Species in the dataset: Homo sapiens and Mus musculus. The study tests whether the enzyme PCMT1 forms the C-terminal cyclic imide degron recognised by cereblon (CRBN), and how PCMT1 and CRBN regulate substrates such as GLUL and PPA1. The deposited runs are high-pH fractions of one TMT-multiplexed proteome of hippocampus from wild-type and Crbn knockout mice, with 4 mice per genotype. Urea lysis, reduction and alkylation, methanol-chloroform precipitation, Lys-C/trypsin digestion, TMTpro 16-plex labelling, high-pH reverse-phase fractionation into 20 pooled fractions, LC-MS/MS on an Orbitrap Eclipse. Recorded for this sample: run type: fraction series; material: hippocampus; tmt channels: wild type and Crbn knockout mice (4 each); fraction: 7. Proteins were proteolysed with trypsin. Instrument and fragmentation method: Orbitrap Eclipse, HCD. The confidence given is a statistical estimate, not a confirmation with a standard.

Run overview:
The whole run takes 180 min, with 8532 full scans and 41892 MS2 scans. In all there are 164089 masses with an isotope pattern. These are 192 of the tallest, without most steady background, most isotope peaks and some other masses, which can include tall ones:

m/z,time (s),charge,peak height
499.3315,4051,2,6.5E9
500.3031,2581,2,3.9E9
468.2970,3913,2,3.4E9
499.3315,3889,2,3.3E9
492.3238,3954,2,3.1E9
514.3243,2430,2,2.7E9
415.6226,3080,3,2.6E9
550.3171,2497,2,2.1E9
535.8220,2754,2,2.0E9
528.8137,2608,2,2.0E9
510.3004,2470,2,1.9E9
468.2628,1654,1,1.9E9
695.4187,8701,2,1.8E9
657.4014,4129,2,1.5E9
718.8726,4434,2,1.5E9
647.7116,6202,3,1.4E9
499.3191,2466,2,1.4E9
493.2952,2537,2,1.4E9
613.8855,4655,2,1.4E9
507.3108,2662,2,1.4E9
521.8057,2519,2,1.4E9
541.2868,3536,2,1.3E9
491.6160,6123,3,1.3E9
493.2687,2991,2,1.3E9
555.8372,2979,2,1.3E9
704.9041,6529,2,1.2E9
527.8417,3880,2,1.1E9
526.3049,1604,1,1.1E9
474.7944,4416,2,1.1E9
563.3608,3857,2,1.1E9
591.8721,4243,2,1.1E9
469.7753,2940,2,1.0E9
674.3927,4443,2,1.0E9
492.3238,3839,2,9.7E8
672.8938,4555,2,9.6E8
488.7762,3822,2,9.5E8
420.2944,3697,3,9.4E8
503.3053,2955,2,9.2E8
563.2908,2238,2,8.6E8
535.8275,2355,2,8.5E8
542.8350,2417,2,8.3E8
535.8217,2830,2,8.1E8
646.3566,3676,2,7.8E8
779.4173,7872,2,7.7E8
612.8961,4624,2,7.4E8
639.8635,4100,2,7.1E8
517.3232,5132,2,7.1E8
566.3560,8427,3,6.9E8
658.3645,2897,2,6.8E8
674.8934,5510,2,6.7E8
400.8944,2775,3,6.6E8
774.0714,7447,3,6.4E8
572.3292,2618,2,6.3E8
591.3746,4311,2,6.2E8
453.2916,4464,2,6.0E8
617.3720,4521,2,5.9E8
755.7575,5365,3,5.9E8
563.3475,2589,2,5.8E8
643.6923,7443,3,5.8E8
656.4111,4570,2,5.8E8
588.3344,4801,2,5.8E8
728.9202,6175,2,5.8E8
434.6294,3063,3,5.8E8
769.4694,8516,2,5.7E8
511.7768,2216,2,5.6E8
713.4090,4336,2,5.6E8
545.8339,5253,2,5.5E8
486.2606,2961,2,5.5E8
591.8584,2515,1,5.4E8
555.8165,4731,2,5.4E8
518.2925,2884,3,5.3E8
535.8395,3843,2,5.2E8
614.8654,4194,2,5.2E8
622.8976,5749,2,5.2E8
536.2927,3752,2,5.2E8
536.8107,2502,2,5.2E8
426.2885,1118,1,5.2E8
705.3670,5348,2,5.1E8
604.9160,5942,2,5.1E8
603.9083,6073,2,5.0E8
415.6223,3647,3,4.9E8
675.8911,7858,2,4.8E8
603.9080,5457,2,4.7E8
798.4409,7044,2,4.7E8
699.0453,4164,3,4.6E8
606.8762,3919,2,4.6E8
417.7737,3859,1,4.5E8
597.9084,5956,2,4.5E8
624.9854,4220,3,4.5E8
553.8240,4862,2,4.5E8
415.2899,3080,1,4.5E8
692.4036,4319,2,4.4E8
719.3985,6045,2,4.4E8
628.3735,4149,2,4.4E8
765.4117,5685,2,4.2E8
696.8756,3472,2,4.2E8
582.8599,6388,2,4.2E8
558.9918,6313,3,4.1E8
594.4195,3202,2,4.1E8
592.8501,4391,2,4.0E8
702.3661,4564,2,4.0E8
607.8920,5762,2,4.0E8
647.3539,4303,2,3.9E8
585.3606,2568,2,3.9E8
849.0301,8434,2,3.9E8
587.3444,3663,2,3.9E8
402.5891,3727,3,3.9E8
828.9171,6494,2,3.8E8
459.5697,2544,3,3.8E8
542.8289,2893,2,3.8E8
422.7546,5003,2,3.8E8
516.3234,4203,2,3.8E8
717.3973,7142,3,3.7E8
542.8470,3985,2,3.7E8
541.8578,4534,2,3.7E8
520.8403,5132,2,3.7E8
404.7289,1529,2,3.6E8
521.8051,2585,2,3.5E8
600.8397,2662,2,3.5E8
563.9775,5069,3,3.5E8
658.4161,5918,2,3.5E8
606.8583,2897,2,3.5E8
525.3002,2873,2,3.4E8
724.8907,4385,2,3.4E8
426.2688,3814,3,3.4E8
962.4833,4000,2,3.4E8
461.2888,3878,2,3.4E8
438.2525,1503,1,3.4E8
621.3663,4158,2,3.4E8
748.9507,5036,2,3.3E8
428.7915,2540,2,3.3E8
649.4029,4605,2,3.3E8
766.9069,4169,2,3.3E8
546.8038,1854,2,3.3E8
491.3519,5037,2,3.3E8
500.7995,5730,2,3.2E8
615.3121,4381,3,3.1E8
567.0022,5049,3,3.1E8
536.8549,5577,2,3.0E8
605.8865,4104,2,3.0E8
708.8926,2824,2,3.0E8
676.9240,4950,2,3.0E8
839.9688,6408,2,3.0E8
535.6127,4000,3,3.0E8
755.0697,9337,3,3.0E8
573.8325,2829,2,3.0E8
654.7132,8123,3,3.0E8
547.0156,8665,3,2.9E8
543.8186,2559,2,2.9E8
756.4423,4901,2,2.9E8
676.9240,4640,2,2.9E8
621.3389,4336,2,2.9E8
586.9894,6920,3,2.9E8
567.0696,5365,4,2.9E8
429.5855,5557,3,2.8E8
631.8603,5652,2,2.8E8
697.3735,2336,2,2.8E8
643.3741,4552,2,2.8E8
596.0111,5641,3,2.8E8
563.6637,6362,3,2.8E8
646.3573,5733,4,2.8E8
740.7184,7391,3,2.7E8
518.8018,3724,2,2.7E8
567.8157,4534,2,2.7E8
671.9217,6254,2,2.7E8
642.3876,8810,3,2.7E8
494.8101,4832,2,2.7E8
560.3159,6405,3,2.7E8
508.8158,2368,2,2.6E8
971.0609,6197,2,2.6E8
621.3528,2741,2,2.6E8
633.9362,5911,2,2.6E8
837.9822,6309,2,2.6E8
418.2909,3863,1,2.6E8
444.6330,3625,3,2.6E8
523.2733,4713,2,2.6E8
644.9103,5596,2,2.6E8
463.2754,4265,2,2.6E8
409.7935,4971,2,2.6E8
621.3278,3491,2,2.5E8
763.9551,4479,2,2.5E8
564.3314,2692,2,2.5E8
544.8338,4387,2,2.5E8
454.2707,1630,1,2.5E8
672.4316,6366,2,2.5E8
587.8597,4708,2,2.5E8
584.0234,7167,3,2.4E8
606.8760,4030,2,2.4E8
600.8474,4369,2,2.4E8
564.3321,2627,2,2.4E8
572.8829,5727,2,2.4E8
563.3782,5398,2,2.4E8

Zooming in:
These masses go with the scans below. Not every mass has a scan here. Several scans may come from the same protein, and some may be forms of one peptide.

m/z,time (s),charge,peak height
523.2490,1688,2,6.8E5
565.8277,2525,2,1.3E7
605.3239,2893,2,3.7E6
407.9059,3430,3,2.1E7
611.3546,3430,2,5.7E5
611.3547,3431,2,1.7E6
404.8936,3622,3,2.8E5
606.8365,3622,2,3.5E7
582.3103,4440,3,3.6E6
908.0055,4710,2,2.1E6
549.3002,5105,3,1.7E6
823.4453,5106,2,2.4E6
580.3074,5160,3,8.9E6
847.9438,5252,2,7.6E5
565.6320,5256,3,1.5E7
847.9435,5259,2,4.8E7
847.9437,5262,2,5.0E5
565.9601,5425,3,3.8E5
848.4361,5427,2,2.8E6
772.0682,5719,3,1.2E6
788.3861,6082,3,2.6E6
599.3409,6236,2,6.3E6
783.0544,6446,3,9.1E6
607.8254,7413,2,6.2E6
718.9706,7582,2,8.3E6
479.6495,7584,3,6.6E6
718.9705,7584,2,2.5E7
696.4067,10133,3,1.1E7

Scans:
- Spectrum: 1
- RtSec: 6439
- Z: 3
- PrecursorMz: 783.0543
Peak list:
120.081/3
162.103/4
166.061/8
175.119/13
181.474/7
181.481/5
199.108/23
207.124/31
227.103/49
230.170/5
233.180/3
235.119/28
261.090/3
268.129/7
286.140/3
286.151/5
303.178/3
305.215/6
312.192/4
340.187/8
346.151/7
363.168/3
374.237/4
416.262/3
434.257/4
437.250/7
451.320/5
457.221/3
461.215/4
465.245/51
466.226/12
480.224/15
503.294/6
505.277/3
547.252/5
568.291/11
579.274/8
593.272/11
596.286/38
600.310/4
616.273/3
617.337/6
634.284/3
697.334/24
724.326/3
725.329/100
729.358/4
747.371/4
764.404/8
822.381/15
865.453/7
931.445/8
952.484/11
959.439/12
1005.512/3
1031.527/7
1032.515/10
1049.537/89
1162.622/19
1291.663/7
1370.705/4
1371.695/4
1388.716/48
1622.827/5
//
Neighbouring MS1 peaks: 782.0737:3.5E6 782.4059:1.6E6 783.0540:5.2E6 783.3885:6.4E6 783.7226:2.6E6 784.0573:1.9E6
Rank 1: (+304.21)-C(+57.02)MEPHPEIPSTFNSLQR
Match confidence: firm, 99%
Other candidates: none close
Source protein: ADP-ribosylhydrolase ARH3 (Adprs, Q8CG72)
Explained peaks:
175.119 → y1 +R
303.178 → y2 +Q
416.262 → y3 +L
503.294 → y4 +S
617.337 → y5 +N
764.404 → y6 +F
865.453 → y7 +T
952.484 → y8 +S
1049.537 → y9 +P
1162.622 → y10 +I
1291.663 → y11 +E
1388.716 → y12 +P
1622.827 → y14 +PH
465.245 → b1 +(+304.21)-C(+57.02)
596.286 → b2 +M
725.329 → b3 +E
822.381 → b4 +P
959.439 → b5 +H
480.224 → b5++
593.272 → b7++ +PE
286.151 → y2-NH3
600.310 → y5-NH3
747.371 → y6-NH3
1031.527 → y9-H2O
1032.515 → y9-NH3
1370.705 → y12-H2O
1371.695 → y12-NH3
437.250 → a1
568.291 → a2
697.334 → a3
931.445 → a5
199.108 → EP-CO internal
207.124 → PH-CO internal
227.103 → EP internal
235.119 → PH internal
261.090 → ME internal
268.129 → PST-H2O internal
286.140 → PST internal
340.187 → PEI internal
363.168 → TFN internal
461.215 → EPHP internal
547.252 → PSTFN internal
634.284 → PSTFNS internal
120.081 → immonium F
305.215 → intact tag

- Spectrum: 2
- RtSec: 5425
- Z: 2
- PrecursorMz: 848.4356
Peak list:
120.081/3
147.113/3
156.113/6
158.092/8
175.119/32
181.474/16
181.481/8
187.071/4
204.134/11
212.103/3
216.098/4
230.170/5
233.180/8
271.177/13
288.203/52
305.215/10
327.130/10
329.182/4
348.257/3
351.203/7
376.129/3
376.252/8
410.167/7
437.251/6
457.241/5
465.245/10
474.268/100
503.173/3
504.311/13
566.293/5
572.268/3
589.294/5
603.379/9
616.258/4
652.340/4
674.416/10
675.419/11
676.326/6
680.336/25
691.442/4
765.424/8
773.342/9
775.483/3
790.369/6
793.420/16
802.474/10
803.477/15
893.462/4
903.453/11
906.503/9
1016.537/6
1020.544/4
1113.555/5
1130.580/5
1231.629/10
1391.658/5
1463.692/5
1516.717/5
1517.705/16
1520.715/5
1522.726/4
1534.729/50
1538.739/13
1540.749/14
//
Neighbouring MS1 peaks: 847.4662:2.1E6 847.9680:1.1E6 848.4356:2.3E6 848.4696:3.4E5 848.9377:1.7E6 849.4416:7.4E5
Rank 1: (+304.21)-C(+57.02)TNILNSN(+0.98)GELR
Match confidence: firm, 99%
Other candidates: none close
Source protein: Calcium-transporting ATPase (Atp2b3, A2ALL9)
Explained peaks:
175.119 → y1 +R
288.203 → y2 +L
474.268 → y4 +GE
589.294 → y5 +N(+0.98)
676.326 → y6 +S
790.369 → y7 +N
903.453 → y8 +L
1016.537 → y9 +I
1130.580 → y10 +N
1231.629 → y11 +T
465.245 → b1 +(+304.21)-C(+57.02)
566.293 → b2 +T
680.336 → b3 +N
793.420 → b4 +I
906.503 → b5 +L
1020.544 → b6 +N
158.092 → y1-NH3
271.177 → y2-NH3
457.241 → y4-NH3
572.268 → y5-NH3
773.342 → y7-NH3
1113.555 → y10-NH3
437.251 → a1
652.340 → a3
765.424 → a4
187.071 → GE internal
216.098 → TN internal
329.182 → TNI internal
305.215 → intact tag

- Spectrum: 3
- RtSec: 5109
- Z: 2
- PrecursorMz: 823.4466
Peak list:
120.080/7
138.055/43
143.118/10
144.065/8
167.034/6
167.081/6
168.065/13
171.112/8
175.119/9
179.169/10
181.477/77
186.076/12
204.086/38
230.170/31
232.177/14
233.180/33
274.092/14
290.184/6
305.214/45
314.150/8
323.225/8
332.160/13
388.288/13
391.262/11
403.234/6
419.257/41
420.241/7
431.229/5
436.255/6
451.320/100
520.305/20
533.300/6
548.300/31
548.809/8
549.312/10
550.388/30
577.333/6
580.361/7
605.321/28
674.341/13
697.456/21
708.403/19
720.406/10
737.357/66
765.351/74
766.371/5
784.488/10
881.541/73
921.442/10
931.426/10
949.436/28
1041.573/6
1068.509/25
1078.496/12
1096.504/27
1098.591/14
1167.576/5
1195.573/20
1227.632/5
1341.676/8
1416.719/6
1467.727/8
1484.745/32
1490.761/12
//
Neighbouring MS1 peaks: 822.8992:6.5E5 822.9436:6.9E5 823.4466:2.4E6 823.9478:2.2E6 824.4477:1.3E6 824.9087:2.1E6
Rank 1: (+304.21)-NEGC(+57.02)PSFVK(+304.21)
Match confidence: firm, 99%
Other candidates: none close
Source protein: THO complex subunit 1 (Thoc1, Q8R3N6)
Explained peaks:
451.320 → y1 +K(+304.21)
550.388 → y2 +V
697.456 → y3 +F
784.488 → y4 +S
881.541 → y5 +P
1041.573 → y6 +C(+57.02)
1098.591 → y7 +G
1227.632 → y8 +E
419.257 → b1 +(+304.21)-N
548.300 → b2 +E
605.321 → b3 +G
765.351 → b4 +C(+57.02)
949.436 → b6 +PS
1096.504 → b7 +F
1195.573 → b8 +V
931.426 → b6-H2O
1078.496 → b7-H2O
391.262 → a1
520.305 → a2
737.357 → a4
921.442 → a6
1068.509 → a7
1167.576 → a8
314.150 → PSF-H2O internal
332.160 → PSF internal
431.229 → PSFV internal
120.080 → immonium F
305.214 → intact tag

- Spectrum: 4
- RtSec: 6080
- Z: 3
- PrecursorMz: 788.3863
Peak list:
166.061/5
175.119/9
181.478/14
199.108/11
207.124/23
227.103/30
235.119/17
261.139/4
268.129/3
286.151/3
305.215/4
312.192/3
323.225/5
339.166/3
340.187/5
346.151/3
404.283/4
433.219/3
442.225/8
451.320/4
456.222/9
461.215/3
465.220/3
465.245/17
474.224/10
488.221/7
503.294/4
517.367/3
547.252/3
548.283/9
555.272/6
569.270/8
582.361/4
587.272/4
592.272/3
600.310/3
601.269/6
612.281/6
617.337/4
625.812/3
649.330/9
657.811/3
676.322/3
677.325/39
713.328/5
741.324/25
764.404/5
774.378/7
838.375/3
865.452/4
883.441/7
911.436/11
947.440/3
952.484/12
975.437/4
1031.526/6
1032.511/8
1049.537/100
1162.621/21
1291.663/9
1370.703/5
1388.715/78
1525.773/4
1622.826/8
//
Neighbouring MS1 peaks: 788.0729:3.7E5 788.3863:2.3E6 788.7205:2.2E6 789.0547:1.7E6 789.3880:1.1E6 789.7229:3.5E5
Against scan 1, this peptide measures about 16.00 Da heavier. Shared peaks include that scan's y6, y7, y8, y9, y10, y11, y12 and y14. Moved by the same mass, divided by the ion's charge: scan 1's b2 to 612.281, b3 to 741.324, b4 to 838.375, b5 to 975.437, b5++ to 488.221.
Rank 1: (+304.21)-C(+57.02)M(+15.99)EPHPEIPSTFNSLQR
Match confidence: firm, 99%
Other candidates: none close
Source protein: ADP-ribosylhydrolase ARH3 (Adprs, Q8CG72)
Explained peaks:
175.119 → y1 +R
503.294 → y4 +SLQ
617.337 → y5 +N
764.404 → y6 +F
865.452 → y7 +T
952.484 → y8 +S
1049.537 → y9 +P
1162.621 → y10 +I
1291.663 → y11 +E
1388.715 → y12 +P
1525.773 → y13 +H
1622.826 → y14 +P
465.245 → b1 +(+304.21)-C(+57.02)
612.281 → b2 +M(+15.99)
741.324 → b3 +E
838.375 → b4 +P
975.437 → b5 +H
488.221 → b5++
601.269 → b7++ +PE
657.811 → b8++ +I
286.151 → y2-NH3
600.310 → y5-NH3
1031.526 → y9-H2O
1032.511 → y9-NH3
1370.703 → y12-H2O
548.283 → b2-CH4SO
677.325 → b3-CH4SO
774.378 → b4-CH4SO
911.436 → b5-CH4SO
713.328 → a3
947.440 → a5
199.108 → EP-CO internal
207.124 → PH-CO internal
227.103 → EP internal
235.119 → PH internal
340.187 → PEI internal
461.215 → EPHP internal
547.252 → PSTFN internal
305.215 → intact tag

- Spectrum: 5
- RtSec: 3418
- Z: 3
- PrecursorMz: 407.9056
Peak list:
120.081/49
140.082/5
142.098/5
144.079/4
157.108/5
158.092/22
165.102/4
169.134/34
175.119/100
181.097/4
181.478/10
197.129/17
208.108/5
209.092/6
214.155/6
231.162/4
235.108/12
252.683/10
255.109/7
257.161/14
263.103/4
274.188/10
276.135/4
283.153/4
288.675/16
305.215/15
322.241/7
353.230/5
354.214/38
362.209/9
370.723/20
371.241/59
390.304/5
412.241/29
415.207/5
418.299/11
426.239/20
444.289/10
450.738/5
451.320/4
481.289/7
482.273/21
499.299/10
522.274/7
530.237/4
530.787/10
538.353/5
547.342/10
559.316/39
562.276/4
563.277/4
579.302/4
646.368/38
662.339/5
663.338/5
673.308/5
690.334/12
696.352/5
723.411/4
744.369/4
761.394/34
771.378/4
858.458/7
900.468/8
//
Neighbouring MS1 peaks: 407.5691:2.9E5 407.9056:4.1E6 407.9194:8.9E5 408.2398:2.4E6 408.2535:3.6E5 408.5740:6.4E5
Rank 1: (+304.21)-RDFQPVR
Match confidence: firm, 99%
Other candidates: none close
Source protein: Calcium-transporting ATPase (Atp2b3, A2ALL9)
Explained peaks:
175.119 → y1 +R
274.188 → y2 +V
371.241 → y3 +P
499.299 → y4 +Q
646.368 → y5 +F
761.394 → y6 +D
231.162 → b1++ +(+304.21)-R
288.675 → b2++ +D
723.411 → b3 +F
362.209 → b3++
426.239 → b4++ +Q
157.108 → y1-H2O
158.092 → y1-NH3
257.161 → y2-NH3
353.230 → y3-H2O
354.214 → y3-NH3
481.289 → y4-H2O
482.273 → y4-NH3
744.369 → y6-NH3
559.316 → b2-NH3
169.134 → PV-CO internal
197.129 → PV internal
235.108 → DF-CO internal
263.103 → DF internal
276.135 → FQ internal
120.081 → immonium F
305.215 → intact tag

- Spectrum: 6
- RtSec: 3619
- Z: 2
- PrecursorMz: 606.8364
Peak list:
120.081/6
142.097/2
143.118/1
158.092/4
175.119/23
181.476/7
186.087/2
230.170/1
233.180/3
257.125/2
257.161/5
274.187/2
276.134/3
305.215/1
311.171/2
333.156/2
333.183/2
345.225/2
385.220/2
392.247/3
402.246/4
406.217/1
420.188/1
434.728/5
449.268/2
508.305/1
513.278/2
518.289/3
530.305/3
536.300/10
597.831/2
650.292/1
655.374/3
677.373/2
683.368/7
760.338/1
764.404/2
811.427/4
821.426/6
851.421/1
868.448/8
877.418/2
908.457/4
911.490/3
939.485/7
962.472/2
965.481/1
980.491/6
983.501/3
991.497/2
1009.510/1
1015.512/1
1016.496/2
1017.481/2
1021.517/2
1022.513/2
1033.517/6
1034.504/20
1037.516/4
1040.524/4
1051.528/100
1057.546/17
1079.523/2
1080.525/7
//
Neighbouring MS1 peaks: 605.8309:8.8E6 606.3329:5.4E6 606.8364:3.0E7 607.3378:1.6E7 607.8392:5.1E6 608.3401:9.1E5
Rank 1: (+304.21)-SGSFQGAVR
Match confidence: firm, 99%
Other candidates: none close
Source protein: Calcium-transporting ATPase (Atp2b3, A2ALL9)
Explained peaks:
175.119 → y1 +R
274.187 → y2 +V
345.225 → y3 +A
402.246 → y4 +G
530.305 → y5 +Q
677.373 → y6 +F
764.404 → y7 +S
821.426 → y8 +G
392.247 → b1 +(+304.21)-S
449.268 → b2 +G
536.300 → b3 +S
683.368 → b4 +F
811.427 → b5 +Q
868.448 → b6 +G
939.485 → b7 +A
158.092 → y1-NH3
257.161 → y2-NH3
385.220 → y4-NH3
513.278 → y5-NH3
518.289 → b3-H2O
851.421 → b6-NH3
508.305 → a3
655.374 → a4
911.490 → a7
597.831 → parent-H2O++
257.125 → QGA internal
333.156 → FQG internal
420.188 → GSFQ internal
120.081 → immonium F
305.215 → intact tag

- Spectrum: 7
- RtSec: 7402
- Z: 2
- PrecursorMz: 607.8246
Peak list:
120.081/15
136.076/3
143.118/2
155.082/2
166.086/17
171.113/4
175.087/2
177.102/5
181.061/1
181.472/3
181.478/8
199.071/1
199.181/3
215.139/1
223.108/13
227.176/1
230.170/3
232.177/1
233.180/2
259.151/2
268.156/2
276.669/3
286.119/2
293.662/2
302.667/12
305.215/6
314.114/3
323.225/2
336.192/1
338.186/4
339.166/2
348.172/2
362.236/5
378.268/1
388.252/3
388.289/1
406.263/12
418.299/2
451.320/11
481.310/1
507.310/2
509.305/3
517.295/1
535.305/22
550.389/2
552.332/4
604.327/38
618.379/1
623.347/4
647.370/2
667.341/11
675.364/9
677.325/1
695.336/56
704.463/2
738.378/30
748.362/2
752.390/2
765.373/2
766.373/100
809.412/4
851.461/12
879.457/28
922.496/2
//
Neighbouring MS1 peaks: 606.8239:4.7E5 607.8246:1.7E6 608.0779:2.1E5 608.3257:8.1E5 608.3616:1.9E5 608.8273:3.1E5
Rank 1: (+304.21)-TEC(+57.02)ALLGF
Match confidence: firm, 99%
Other candidates: none close
Source protein: Calcium-transporting ATPase (Atp2b3, A2ALL9) (or a close relative)
Explained peaks:
166.086 → y1 +F
223.108 → y2 +G
336.192 → y3 +L
406.263 → b1 +(+304.21)-T
535.305 → b2 +E
695.336 → b3 +C(+57.02)
766.373 → b4 +A
879.457 → b5 +L
517.295 → b2-H2O
677.325 → b3-H2O
748.362 → b4-H2O
378.268 → a1
507.310 → a2
667.341 → a3
738.378 → a4
851.461 → a5
143.118 → LG-CO internal
171.113 → LG internal
199.181 → LL-CO internal
227.176 → LL internal
120.081 → immonium F
305.215 → intact tag

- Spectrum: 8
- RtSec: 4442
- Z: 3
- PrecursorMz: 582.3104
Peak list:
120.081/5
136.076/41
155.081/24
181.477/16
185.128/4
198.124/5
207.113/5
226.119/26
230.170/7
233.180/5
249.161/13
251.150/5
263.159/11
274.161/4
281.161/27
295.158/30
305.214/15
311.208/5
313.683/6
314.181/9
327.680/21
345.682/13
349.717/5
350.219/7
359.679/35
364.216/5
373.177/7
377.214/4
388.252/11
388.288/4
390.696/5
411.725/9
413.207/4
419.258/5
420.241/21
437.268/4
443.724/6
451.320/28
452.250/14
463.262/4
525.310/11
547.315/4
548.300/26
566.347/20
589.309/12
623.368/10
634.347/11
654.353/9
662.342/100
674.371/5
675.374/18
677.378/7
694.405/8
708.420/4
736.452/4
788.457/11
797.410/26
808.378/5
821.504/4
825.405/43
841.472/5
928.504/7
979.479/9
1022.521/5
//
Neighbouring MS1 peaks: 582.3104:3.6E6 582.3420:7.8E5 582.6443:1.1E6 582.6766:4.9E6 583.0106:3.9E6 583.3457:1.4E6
Rank 1: (+304.21)-M(+15.99)HEVSFQDK(+304.21)
Match confidence: firm, 99%
Other candidates: none close
Source protein: Kinesin heavy chain isoform 5C (Kif5c, P28738)
Explained peaks:
451.320 → y1 +K(+304.21)
566.347 → y2 +D
694.405 → y3 +Q
841.472 → y4 +F
928.504 → y5 +S
452.250 → b1 +(+304.21)-M(+15.99)
589.309 → b2 +H
295.158 → b2++
359.679 → b3++ +E
677.378 → y3-NH3
525.310 → b2-CH4SO
654.353 → b3-CH4SO
443.724 → b5-H2O++
120.081 → immonium F
305.214 → intact tag
Probable co-eluting peptide: (+304.21)-NQQIHLQEK(+304.21), charge 3, m/z 582.68; its peaks: b2 547.315, b3 675.374, y3 708.420, b4 788.457, y4 821.504

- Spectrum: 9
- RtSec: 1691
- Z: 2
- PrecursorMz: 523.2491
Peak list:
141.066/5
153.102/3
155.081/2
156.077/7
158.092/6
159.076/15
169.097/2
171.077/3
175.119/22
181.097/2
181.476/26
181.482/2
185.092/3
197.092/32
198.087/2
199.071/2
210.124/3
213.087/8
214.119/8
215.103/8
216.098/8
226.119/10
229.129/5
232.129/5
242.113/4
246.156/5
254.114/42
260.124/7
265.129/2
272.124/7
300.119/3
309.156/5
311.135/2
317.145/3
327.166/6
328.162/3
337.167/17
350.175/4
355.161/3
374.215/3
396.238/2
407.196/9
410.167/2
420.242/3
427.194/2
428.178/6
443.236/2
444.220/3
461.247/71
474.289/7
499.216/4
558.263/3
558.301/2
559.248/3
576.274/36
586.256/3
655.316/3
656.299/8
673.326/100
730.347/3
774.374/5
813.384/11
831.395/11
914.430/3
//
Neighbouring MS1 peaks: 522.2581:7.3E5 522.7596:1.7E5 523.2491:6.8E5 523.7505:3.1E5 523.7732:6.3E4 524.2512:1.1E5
Rank 1: (+42.01)-ATGTPDSQAR
Match confidence: firm, 99%
Other candidates: none close
Source protein: BLOC-1-related complex subunit 7 (Borcs7, Q9CRC6)
Explained peaks:
175.119 → y1 +R
246.156 → y2 +A
374.215 → y3 +Q
461.247 → y4 +S
576.274 → y5 +D
673.326 → y6 +P
337.167 → y6++
774.374 → y7 +T
831.395 → y8 +G
215.103 → b2 +(+42.01)-AT
272.124 → b3 +G
158.092 → y1-NH3
229.129 → y2-NH3
443.236 → y4-H2O
444.220 → y4-NH3
558.263 → y5-H2O
559.248 → y5-NH3
655.316 → y6-H2O
656.299 → y6-NH3
328.162 → y6-H2O++
813.384 → y8-H2O
407.196 → y8-H2O++
914.430 → y9-H2O
197.092 → b2-H2O
254.114 → b3-H2O
355.161 → b4-H2O
141.066 → TG-H2O internal
159.076 → TG internal
185.092 → PD-CO internal
198.087 → SQ-H2O internal
213.087 → PD internal
216.098 → SQ internal
242.113 → TGT-H2O internal
260.124 → TGT internal
300.119 → PDS internal
428.178 → PDSQ internal
499.216 → PDSQA internal

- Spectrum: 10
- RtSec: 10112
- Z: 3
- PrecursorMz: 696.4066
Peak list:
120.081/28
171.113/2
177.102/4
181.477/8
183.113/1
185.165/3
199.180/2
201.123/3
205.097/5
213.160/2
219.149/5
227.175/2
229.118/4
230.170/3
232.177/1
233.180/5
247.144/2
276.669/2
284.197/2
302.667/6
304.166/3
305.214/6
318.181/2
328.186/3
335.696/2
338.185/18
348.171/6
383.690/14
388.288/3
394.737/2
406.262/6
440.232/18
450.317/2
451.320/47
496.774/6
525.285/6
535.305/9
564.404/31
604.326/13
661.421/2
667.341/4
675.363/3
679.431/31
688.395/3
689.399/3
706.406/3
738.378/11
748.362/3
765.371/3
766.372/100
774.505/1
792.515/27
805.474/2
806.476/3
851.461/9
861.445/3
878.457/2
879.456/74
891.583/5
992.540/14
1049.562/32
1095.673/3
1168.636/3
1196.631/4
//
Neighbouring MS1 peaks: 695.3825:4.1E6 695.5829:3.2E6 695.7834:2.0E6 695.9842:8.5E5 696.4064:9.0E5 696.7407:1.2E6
Compared with scan 7, the neutral mass is about 872.56 Da heavier. Shared peaks include that scan's b1, b2, b4 and b5. Shifted by that mass: that scan's y2 to 1095.673 (y7 here).
Rank 1: (+304.21)-TEC(+57.02)ALLGFVLDLK(+304.21)
Match confidence: firm, 99%
Other candidates: none close
Source protein: Calcium-transporting ATPase (Atp2b3, A2ALL9)
Explained peaks:
451.320 → y1 +K(+304.21)
564.404 → y2 +L
679.431 → y3 +D
792.515 → y4 +L
891.583 → y5 +V
1095.673 → y7 +GF
661.421 → y9++ +LL
406.262 → b1 +(+304.21)-T
535.305 → b2 +E
766.372 → b4 +C(+57.02)A
879.456 → b5 +L
992.540 → b6 +L
1049.562 → b7 +G
1196.631 → b8 +F
774.505 → y4-H2O
748.362 → b4-H2O
861.445 → b5-H2O
667.341 → a3
738.378 → a4
851.461 → a5
1168.636 → a8
171.113 → LG internal
177.102 → GF-CO internal
185.165 → VL-CO internal
199.180 → LL-CO internal
201.123 → LD-CO internal
205.097 → GF internal
213.160 → VL internal
219.149 → FV-CO internal
227.175 → LL internal
229.118 → LD internal
247.144 → FV internal
284.197 → LLG internal
304.166 → GFV internal
318.181 → LGF internal
328.186 → VLD internal
120.081 → immonium F
305.214 → intact tag

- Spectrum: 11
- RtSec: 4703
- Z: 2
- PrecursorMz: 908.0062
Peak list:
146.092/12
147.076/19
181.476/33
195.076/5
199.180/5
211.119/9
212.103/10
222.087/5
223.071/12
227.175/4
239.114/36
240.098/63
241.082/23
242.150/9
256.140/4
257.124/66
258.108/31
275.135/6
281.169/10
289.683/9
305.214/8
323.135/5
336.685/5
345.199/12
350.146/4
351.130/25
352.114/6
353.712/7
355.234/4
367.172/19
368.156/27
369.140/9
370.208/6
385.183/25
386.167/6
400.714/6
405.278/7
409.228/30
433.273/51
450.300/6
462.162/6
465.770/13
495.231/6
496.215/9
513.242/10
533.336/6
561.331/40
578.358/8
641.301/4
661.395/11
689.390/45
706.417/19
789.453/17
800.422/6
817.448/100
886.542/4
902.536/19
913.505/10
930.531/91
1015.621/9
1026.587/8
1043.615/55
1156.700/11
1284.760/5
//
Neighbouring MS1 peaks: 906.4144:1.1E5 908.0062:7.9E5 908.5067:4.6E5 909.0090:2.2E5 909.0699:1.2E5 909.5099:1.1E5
Rank 1: (+304.21)-QQQQLLIQQQQQ
Match confidence: firm, 99%
Other candidates: none close
Source protein: Protein lin-7 homolog A (Lin7a, Q8JZS0)
Explained peaks:
147.076 → y1 +Q
275.135 → y2 +Q
433.273 → b1 +(+304.21)-Q
561.331 → b2 +Q
689.390 → b3 +Q
817.448 → b4 +Q
930.531 → b5 +L
1043.615 → b6 +L
1156.700 → b7 +I
1284.760 → b8 +Q
257.124 → y2-H2O
258.108 → y2-NH3
385.183 → y3-H2O
386.167 → y3-NH3
513.242 → y4-H2O
800.422 → b4-NH3
913.505 → b5-NH3
1026.587 → b6-NH3
405.278 → a1
533.336 → a2
661.395 → a3
789.453 → a4
902.536 → a5
1015.621 → a6
199.180 → LL-CO internal
227.175 → LL internal
242.150 → QL internal
355.234 → QLL internal
370.208 → QQL internal
305.214 → intact tag

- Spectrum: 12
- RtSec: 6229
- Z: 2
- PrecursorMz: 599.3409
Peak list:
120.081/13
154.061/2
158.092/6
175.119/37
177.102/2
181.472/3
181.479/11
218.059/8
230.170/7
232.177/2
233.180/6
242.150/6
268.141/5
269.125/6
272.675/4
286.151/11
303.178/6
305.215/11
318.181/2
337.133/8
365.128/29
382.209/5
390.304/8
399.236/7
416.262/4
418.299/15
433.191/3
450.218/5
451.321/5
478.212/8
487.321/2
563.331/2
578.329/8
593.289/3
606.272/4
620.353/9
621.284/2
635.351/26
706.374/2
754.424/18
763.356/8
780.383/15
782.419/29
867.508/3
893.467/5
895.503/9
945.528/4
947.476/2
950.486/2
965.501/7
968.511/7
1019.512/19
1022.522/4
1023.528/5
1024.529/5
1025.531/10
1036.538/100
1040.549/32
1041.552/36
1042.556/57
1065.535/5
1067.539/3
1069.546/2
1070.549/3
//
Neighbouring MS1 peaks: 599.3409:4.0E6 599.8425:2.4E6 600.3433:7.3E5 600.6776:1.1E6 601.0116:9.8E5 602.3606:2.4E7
Rank 1: (+304.21)-IC(+57.02)GFLQR
Match confidence: firm, 99%
Other candidates: none close
Source protein: Glutamate decarboxylase 1 (Gad1, P48318)
Explained peaks:
175.119 → y1 +R
303.178 → y2 +Q
416.262 → y3 +L
563.331 → y4 +F
620.353 → y5 +G
780.383 → y6 +C(+57.02)
418.299 → b1 +(+304.21)-I
578.329 → b2 +C(+57.02)
635.351 → b3 +G
782.419 → b4 +F
895.503 → b5 +L
158.092 → y1-NH3
286.151 → y2-NH3
399.236 → y3-NH3
763.356 → y6-NH3
390.304 → a1
754.424 → a4
867.508 → a5
318.181 → GFL internal
365.128 → C(+57.02)GF internal
478.212 → C(+57.02)GFL internal
120.081 → immonium F
305.215 → intact tag

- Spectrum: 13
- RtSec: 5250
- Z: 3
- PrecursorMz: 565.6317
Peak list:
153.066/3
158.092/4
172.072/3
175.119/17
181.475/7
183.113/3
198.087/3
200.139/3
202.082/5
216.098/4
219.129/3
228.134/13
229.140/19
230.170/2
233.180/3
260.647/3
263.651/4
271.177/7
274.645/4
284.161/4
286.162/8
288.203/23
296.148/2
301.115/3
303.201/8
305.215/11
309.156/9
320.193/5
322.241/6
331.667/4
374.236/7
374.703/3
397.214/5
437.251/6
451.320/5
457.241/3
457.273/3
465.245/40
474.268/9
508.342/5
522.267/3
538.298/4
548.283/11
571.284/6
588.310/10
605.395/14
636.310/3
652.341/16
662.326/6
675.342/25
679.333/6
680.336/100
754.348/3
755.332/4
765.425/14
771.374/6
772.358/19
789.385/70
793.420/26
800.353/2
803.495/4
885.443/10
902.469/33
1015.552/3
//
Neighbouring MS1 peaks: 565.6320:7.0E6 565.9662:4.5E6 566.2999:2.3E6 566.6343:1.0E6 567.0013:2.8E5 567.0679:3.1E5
Against scan 2, this peptide measures about 0.98 Da lighter. Recurring here: scan 2's b1, b3, b4, y1, y2 and y4. Shifted by that mass: scan 2's y5 to 588.310, y6 to 675.342, y7 to 789.385, y8 to 902.469, y9 to 1015.552.
Rank 1: (+304.21)-C(+57.02)TNILNSNGELR
Match confidence: firm, 99%
Other candidates: none close
Source protein: Calcium-transporting ATPase (Atp2b3, A2ALL9)
Explained peaks:
175.119 → y1 +R
288.203 → y2 +L
474.268 → y4 +GE
588.310 → y5 +N
675.342 → y6 +S
789.385 → y7 +N
902.469 → y8 +L
1015.552 → y9 +I
465.245 → b1 +(+304.21)-C(+57.02)
680.336 → b3 +TN
793.420 → b4 +I
158.092 → y1-NH3
271.177 → y2-NH3
457.241 → y4-NH3
571.284 → y5-NH3
771.374 → y7-H2O
772.358 → y7-NH3
885.443 → y8-NH3
548.283 → b2-H2O
662.326 → b3-H2O
437.251 → a1
538.298 → a2
652.341 → a3
765.425 → a4
172.072 → NG internal
198.087 → TN-H2O internal
200.139 → NI-CO internal
202.082 → NS internal
216.098 → TN internal
228.134 → NI internal
301.115 → NGE internal
305.215 → intact tag

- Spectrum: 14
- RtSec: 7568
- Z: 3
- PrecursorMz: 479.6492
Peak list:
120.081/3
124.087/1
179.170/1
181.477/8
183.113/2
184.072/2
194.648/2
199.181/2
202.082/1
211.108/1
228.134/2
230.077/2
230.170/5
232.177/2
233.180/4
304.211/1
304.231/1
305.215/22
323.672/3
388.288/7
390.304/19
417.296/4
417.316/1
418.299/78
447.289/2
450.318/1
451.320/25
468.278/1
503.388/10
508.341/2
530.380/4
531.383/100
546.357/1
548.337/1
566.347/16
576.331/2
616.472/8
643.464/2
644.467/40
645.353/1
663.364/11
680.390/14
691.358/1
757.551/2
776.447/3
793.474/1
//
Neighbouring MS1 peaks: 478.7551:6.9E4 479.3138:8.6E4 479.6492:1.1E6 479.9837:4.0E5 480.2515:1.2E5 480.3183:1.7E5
Rank 1: (+304.21)-LLLLNDK(+304.21)
Match confidence: firm, 98%
Other candidates: none close
Source protein: Kinesin heavy chain isoform 5C (Kif5c, P28738) (or a close relative)
Explained peaks:
451.320 → y1 +K(+304.21)
566.347 → y2 +D
680.390 → y3 +N
793.474 → y4 +L
418.299 → b1 +(+304.21)-L
531.383 → b2 +L
644.467 → b3 +L
757.551 → b4 +L
548.337 → y2-H2O
663.364 → y3-NH3
776.447 → y4-NH3
390.304 → a1
503.388 → a2
616.472 → a3
202.082 → ND-CO internal
228.134 → LN internal
230.077 → ND internal
305.215 → intact tag

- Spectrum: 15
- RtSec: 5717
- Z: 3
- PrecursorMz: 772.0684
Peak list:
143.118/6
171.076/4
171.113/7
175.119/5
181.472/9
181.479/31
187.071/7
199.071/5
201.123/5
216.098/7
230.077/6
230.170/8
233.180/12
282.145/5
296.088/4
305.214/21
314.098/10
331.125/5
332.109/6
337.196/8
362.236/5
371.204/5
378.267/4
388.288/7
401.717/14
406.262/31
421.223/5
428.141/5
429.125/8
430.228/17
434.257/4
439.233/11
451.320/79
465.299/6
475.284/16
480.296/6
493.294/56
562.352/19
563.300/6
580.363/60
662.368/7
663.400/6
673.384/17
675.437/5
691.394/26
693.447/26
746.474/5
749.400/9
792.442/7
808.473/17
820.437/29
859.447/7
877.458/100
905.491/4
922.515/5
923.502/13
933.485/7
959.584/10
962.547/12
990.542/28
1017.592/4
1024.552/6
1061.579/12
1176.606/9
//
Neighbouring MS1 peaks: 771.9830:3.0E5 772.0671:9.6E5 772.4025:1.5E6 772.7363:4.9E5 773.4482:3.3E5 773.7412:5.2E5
Rank 1: (+304.21)-TSPTEGLADNTN(+0.98)DLEK(+304.21)
Match confidence: good, 85%
Other candidates: (+304.21)-TSPTEGLADN(+0.98)TNDLEK(+304.21) - speculative, 10%
Source protein: Calcium-transporting ATPase (Atp2b3, A2ALL9)
Explained peaks (top candidate):
451.320 → y1 +K(+304.21)
580.363 → y2 +E
693.447 → y3 +L
808.473 → y4 +D
923.502 → y5 +N(+0.98)
1024.552 → y6 +T
406.262 → b1 +(+304.21)-T
493.294 → b2 +S
691.394 → b4 +PT
820.437 → b5 +E
877.458 → b6 +G
990.542 → b7 +L
1061.579 → b8 +A
1176.606 → b9 +D
675.437 → y3-H2O
905.491 → y5-H2O
475.284 → b2-H2O
673.384 → b4-H2O
859.447 → b6-H2O
378.267 → a1
465.299 → a2
562.352 → a3
663.400 → a4
792.442 → a5
962.547 → a7
143.118 → GL-CO internal
171.113 → GL internal
187.071 → EG internal
216.098 → NT internal
230.077 → DN internal
314.098 → TN(+0.98)D-H2O internal
331.125 → DNT internal
332.109 → TN(+0.98)D internal
305.214 → intact tag

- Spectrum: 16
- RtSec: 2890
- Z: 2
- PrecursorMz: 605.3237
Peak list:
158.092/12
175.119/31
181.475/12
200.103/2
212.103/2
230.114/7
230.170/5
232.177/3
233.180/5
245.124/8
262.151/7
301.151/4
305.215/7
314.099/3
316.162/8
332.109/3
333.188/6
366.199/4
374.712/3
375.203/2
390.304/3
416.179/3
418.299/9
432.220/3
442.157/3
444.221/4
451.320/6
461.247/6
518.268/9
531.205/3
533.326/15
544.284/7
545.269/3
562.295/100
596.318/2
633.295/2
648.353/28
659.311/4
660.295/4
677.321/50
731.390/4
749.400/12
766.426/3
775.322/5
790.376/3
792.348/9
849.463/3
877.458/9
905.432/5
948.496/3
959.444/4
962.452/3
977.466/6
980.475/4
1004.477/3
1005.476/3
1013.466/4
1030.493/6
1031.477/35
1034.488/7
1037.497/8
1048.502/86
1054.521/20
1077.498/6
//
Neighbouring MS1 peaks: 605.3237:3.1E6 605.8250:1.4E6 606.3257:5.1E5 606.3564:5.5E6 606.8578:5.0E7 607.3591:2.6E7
Rank 1: (+304.21)-LDDTQASR
Match confidence: firm, 99%
Other candidates: none close
Source protein: THO complex subunit 1 (Thoc1, Q8R3N6)
Explained peaks:
175.119 → y1 +R
262.151 → y2 +S
333.188 → y3 +A
461.247 → y4 +Q
562.295 → y5 +T
677.321 → y6 +D
792.348 → y7 +D
418.299 → b1 +(+304.21)-L
533.326 → b2 +D
648.353 → b3 +D
749.400 → b4 +T
877.458 → b5 +Q
948.496 → b6 +A
158.092 → y1-NH3
245.124 → y2-NH3
316.162 → y3-NH3
444.221 → y4-NH3
544.284 → y5-H2O
545.269 → y5-NH3
659.311 → y6-H2O
660.295 → y6-NH3
775.322 → y7-NH3
731.390 → b4-H2O
390.304 → a1
849.463 → a5
596.318 → parent-H2O++
200.103 → QA internal
212.103 → TQ-H2O internal
230.114 → TQ internal
301.151 → TQA internal
314.099 → DDT-H2O internal
332.109 → DDT internal
416.179 → DTQA internal
305.215 → intact tag

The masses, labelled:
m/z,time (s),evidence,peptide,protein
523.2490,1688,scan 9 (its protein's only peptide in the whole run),(+42.01)-ATGTPDSQAR,Borcs7 (rests on one peptide)
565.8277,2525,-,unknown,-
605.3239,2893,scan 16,(+304.21)-LDDTQASR,Thoc1
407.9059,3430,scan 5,(+304.21)-RDFQPVR,Atp2b3
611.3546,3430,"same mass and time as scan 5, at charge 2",(+304.21)-RDFQPVR,Atp2b3
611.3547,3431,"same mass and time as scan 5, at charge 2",(+304.21)-RDFQPVR,Atp2b3
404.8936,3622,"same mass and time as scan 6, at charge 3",(+304.21)-SGSFQGAVR,Atp2b3
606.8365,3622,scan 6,(+304.21)-SGSFQGAVR,Atp2b3
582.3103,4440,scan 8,(+304.21)-M(+15.99)HEVSFQDK(+304.21),Kif5c
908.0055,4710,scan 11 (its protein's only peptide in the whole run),(+304.21)-QQQQLLIQQQQQ,Lin7a (rests on one peptide)
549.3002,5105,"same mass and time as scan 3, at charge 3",(+304.21)-NEGC(+57.02)PSFVK(+304.21),Thoc1
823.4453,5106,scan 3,(+304.21)-NEGC(+57.02)PSFVK(+304.21),Thoc1
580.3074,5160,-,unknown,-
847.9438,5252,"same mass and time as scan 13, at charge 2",(+304.21)-C(+57.02)TNILNSNGELR,Atp2b3
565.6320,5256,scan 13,(+304.21)-C(+57.02)TNILNSNGELR,Atp2b3
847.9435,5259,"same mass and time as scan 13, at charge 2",(+304.21)-C(+57.02)TNILNSNGELR,Atp2b3
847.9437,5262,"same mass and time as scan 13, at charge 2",(+304.21)-C(+57.02)TNILNSNGELR,Atp2b3
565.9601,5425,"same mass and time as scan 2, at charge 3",(+304.21)-C(+57.02)TNILNSN(+0.98)GELR,Atp2b3
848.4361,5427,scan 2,(+304.21)-C(+57.02)TNILNSN(+0.98)GELR,Atp2b3
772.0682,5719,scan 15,(+304.21)-TSPTEGLADNTN(+0.98)DLEK(+304.21) (site uncertain),Atp2b3
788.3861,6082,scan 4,(+304.21)-C(+57.02)M(+15.99)EPHPEIPSTFNSLQR,Adprs
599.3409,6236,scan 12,(+304.21)-IC(+57.02)GFLQR,Gad1
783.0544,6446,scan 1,(+304.21)-C(+57.02)MEPHPEIPSTFNSLQR,Adprs
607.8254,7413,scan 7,(+304.21)-TEC(+57.02)ALLGF,Atp2b3 (or a close relative)
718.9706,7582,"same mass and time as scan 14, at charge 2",(+304.21)-LLLLNDK(+304.21),Kif5c (or a close relative)
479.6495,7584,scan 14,(+304.21)-LLLLNDK(+304.21),Kif5c (or a close relative)
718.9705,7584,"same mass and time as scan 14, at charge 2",(+304.21)-LLLLNDK(+304.21),Kif5c (or a close relative)
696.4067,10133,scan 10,(+304.21)-TEC(+57.02)ALLGFVLDLK(+304.21),Atp2b3

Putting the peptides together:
- Scans 2, 5, 6, 7, 10, 13 and 15: 6 peptides of Calcium-transporting ATPase (Atp2b3, A2ALL9). These scans cover residues 65-80, 543-562, 609-620 and 1124-1132 of its 1173 residues. 1 of the peptides could also come from a close relative.
- Scans 3 and 16: 2 peptides of THO complex subunit 1 (Thoc1, Q8R3N6). These scans cover residues 276-283 and 393-401 of its 657 residues.
- Scans 8 and 14: 2 peptides of Kinesin heavy chain isoform 5C (Kif5c, P28738). These scans cover residues 676-684 and 769-775 of its 956 residues. 1 of the peptides could also come from a close relative.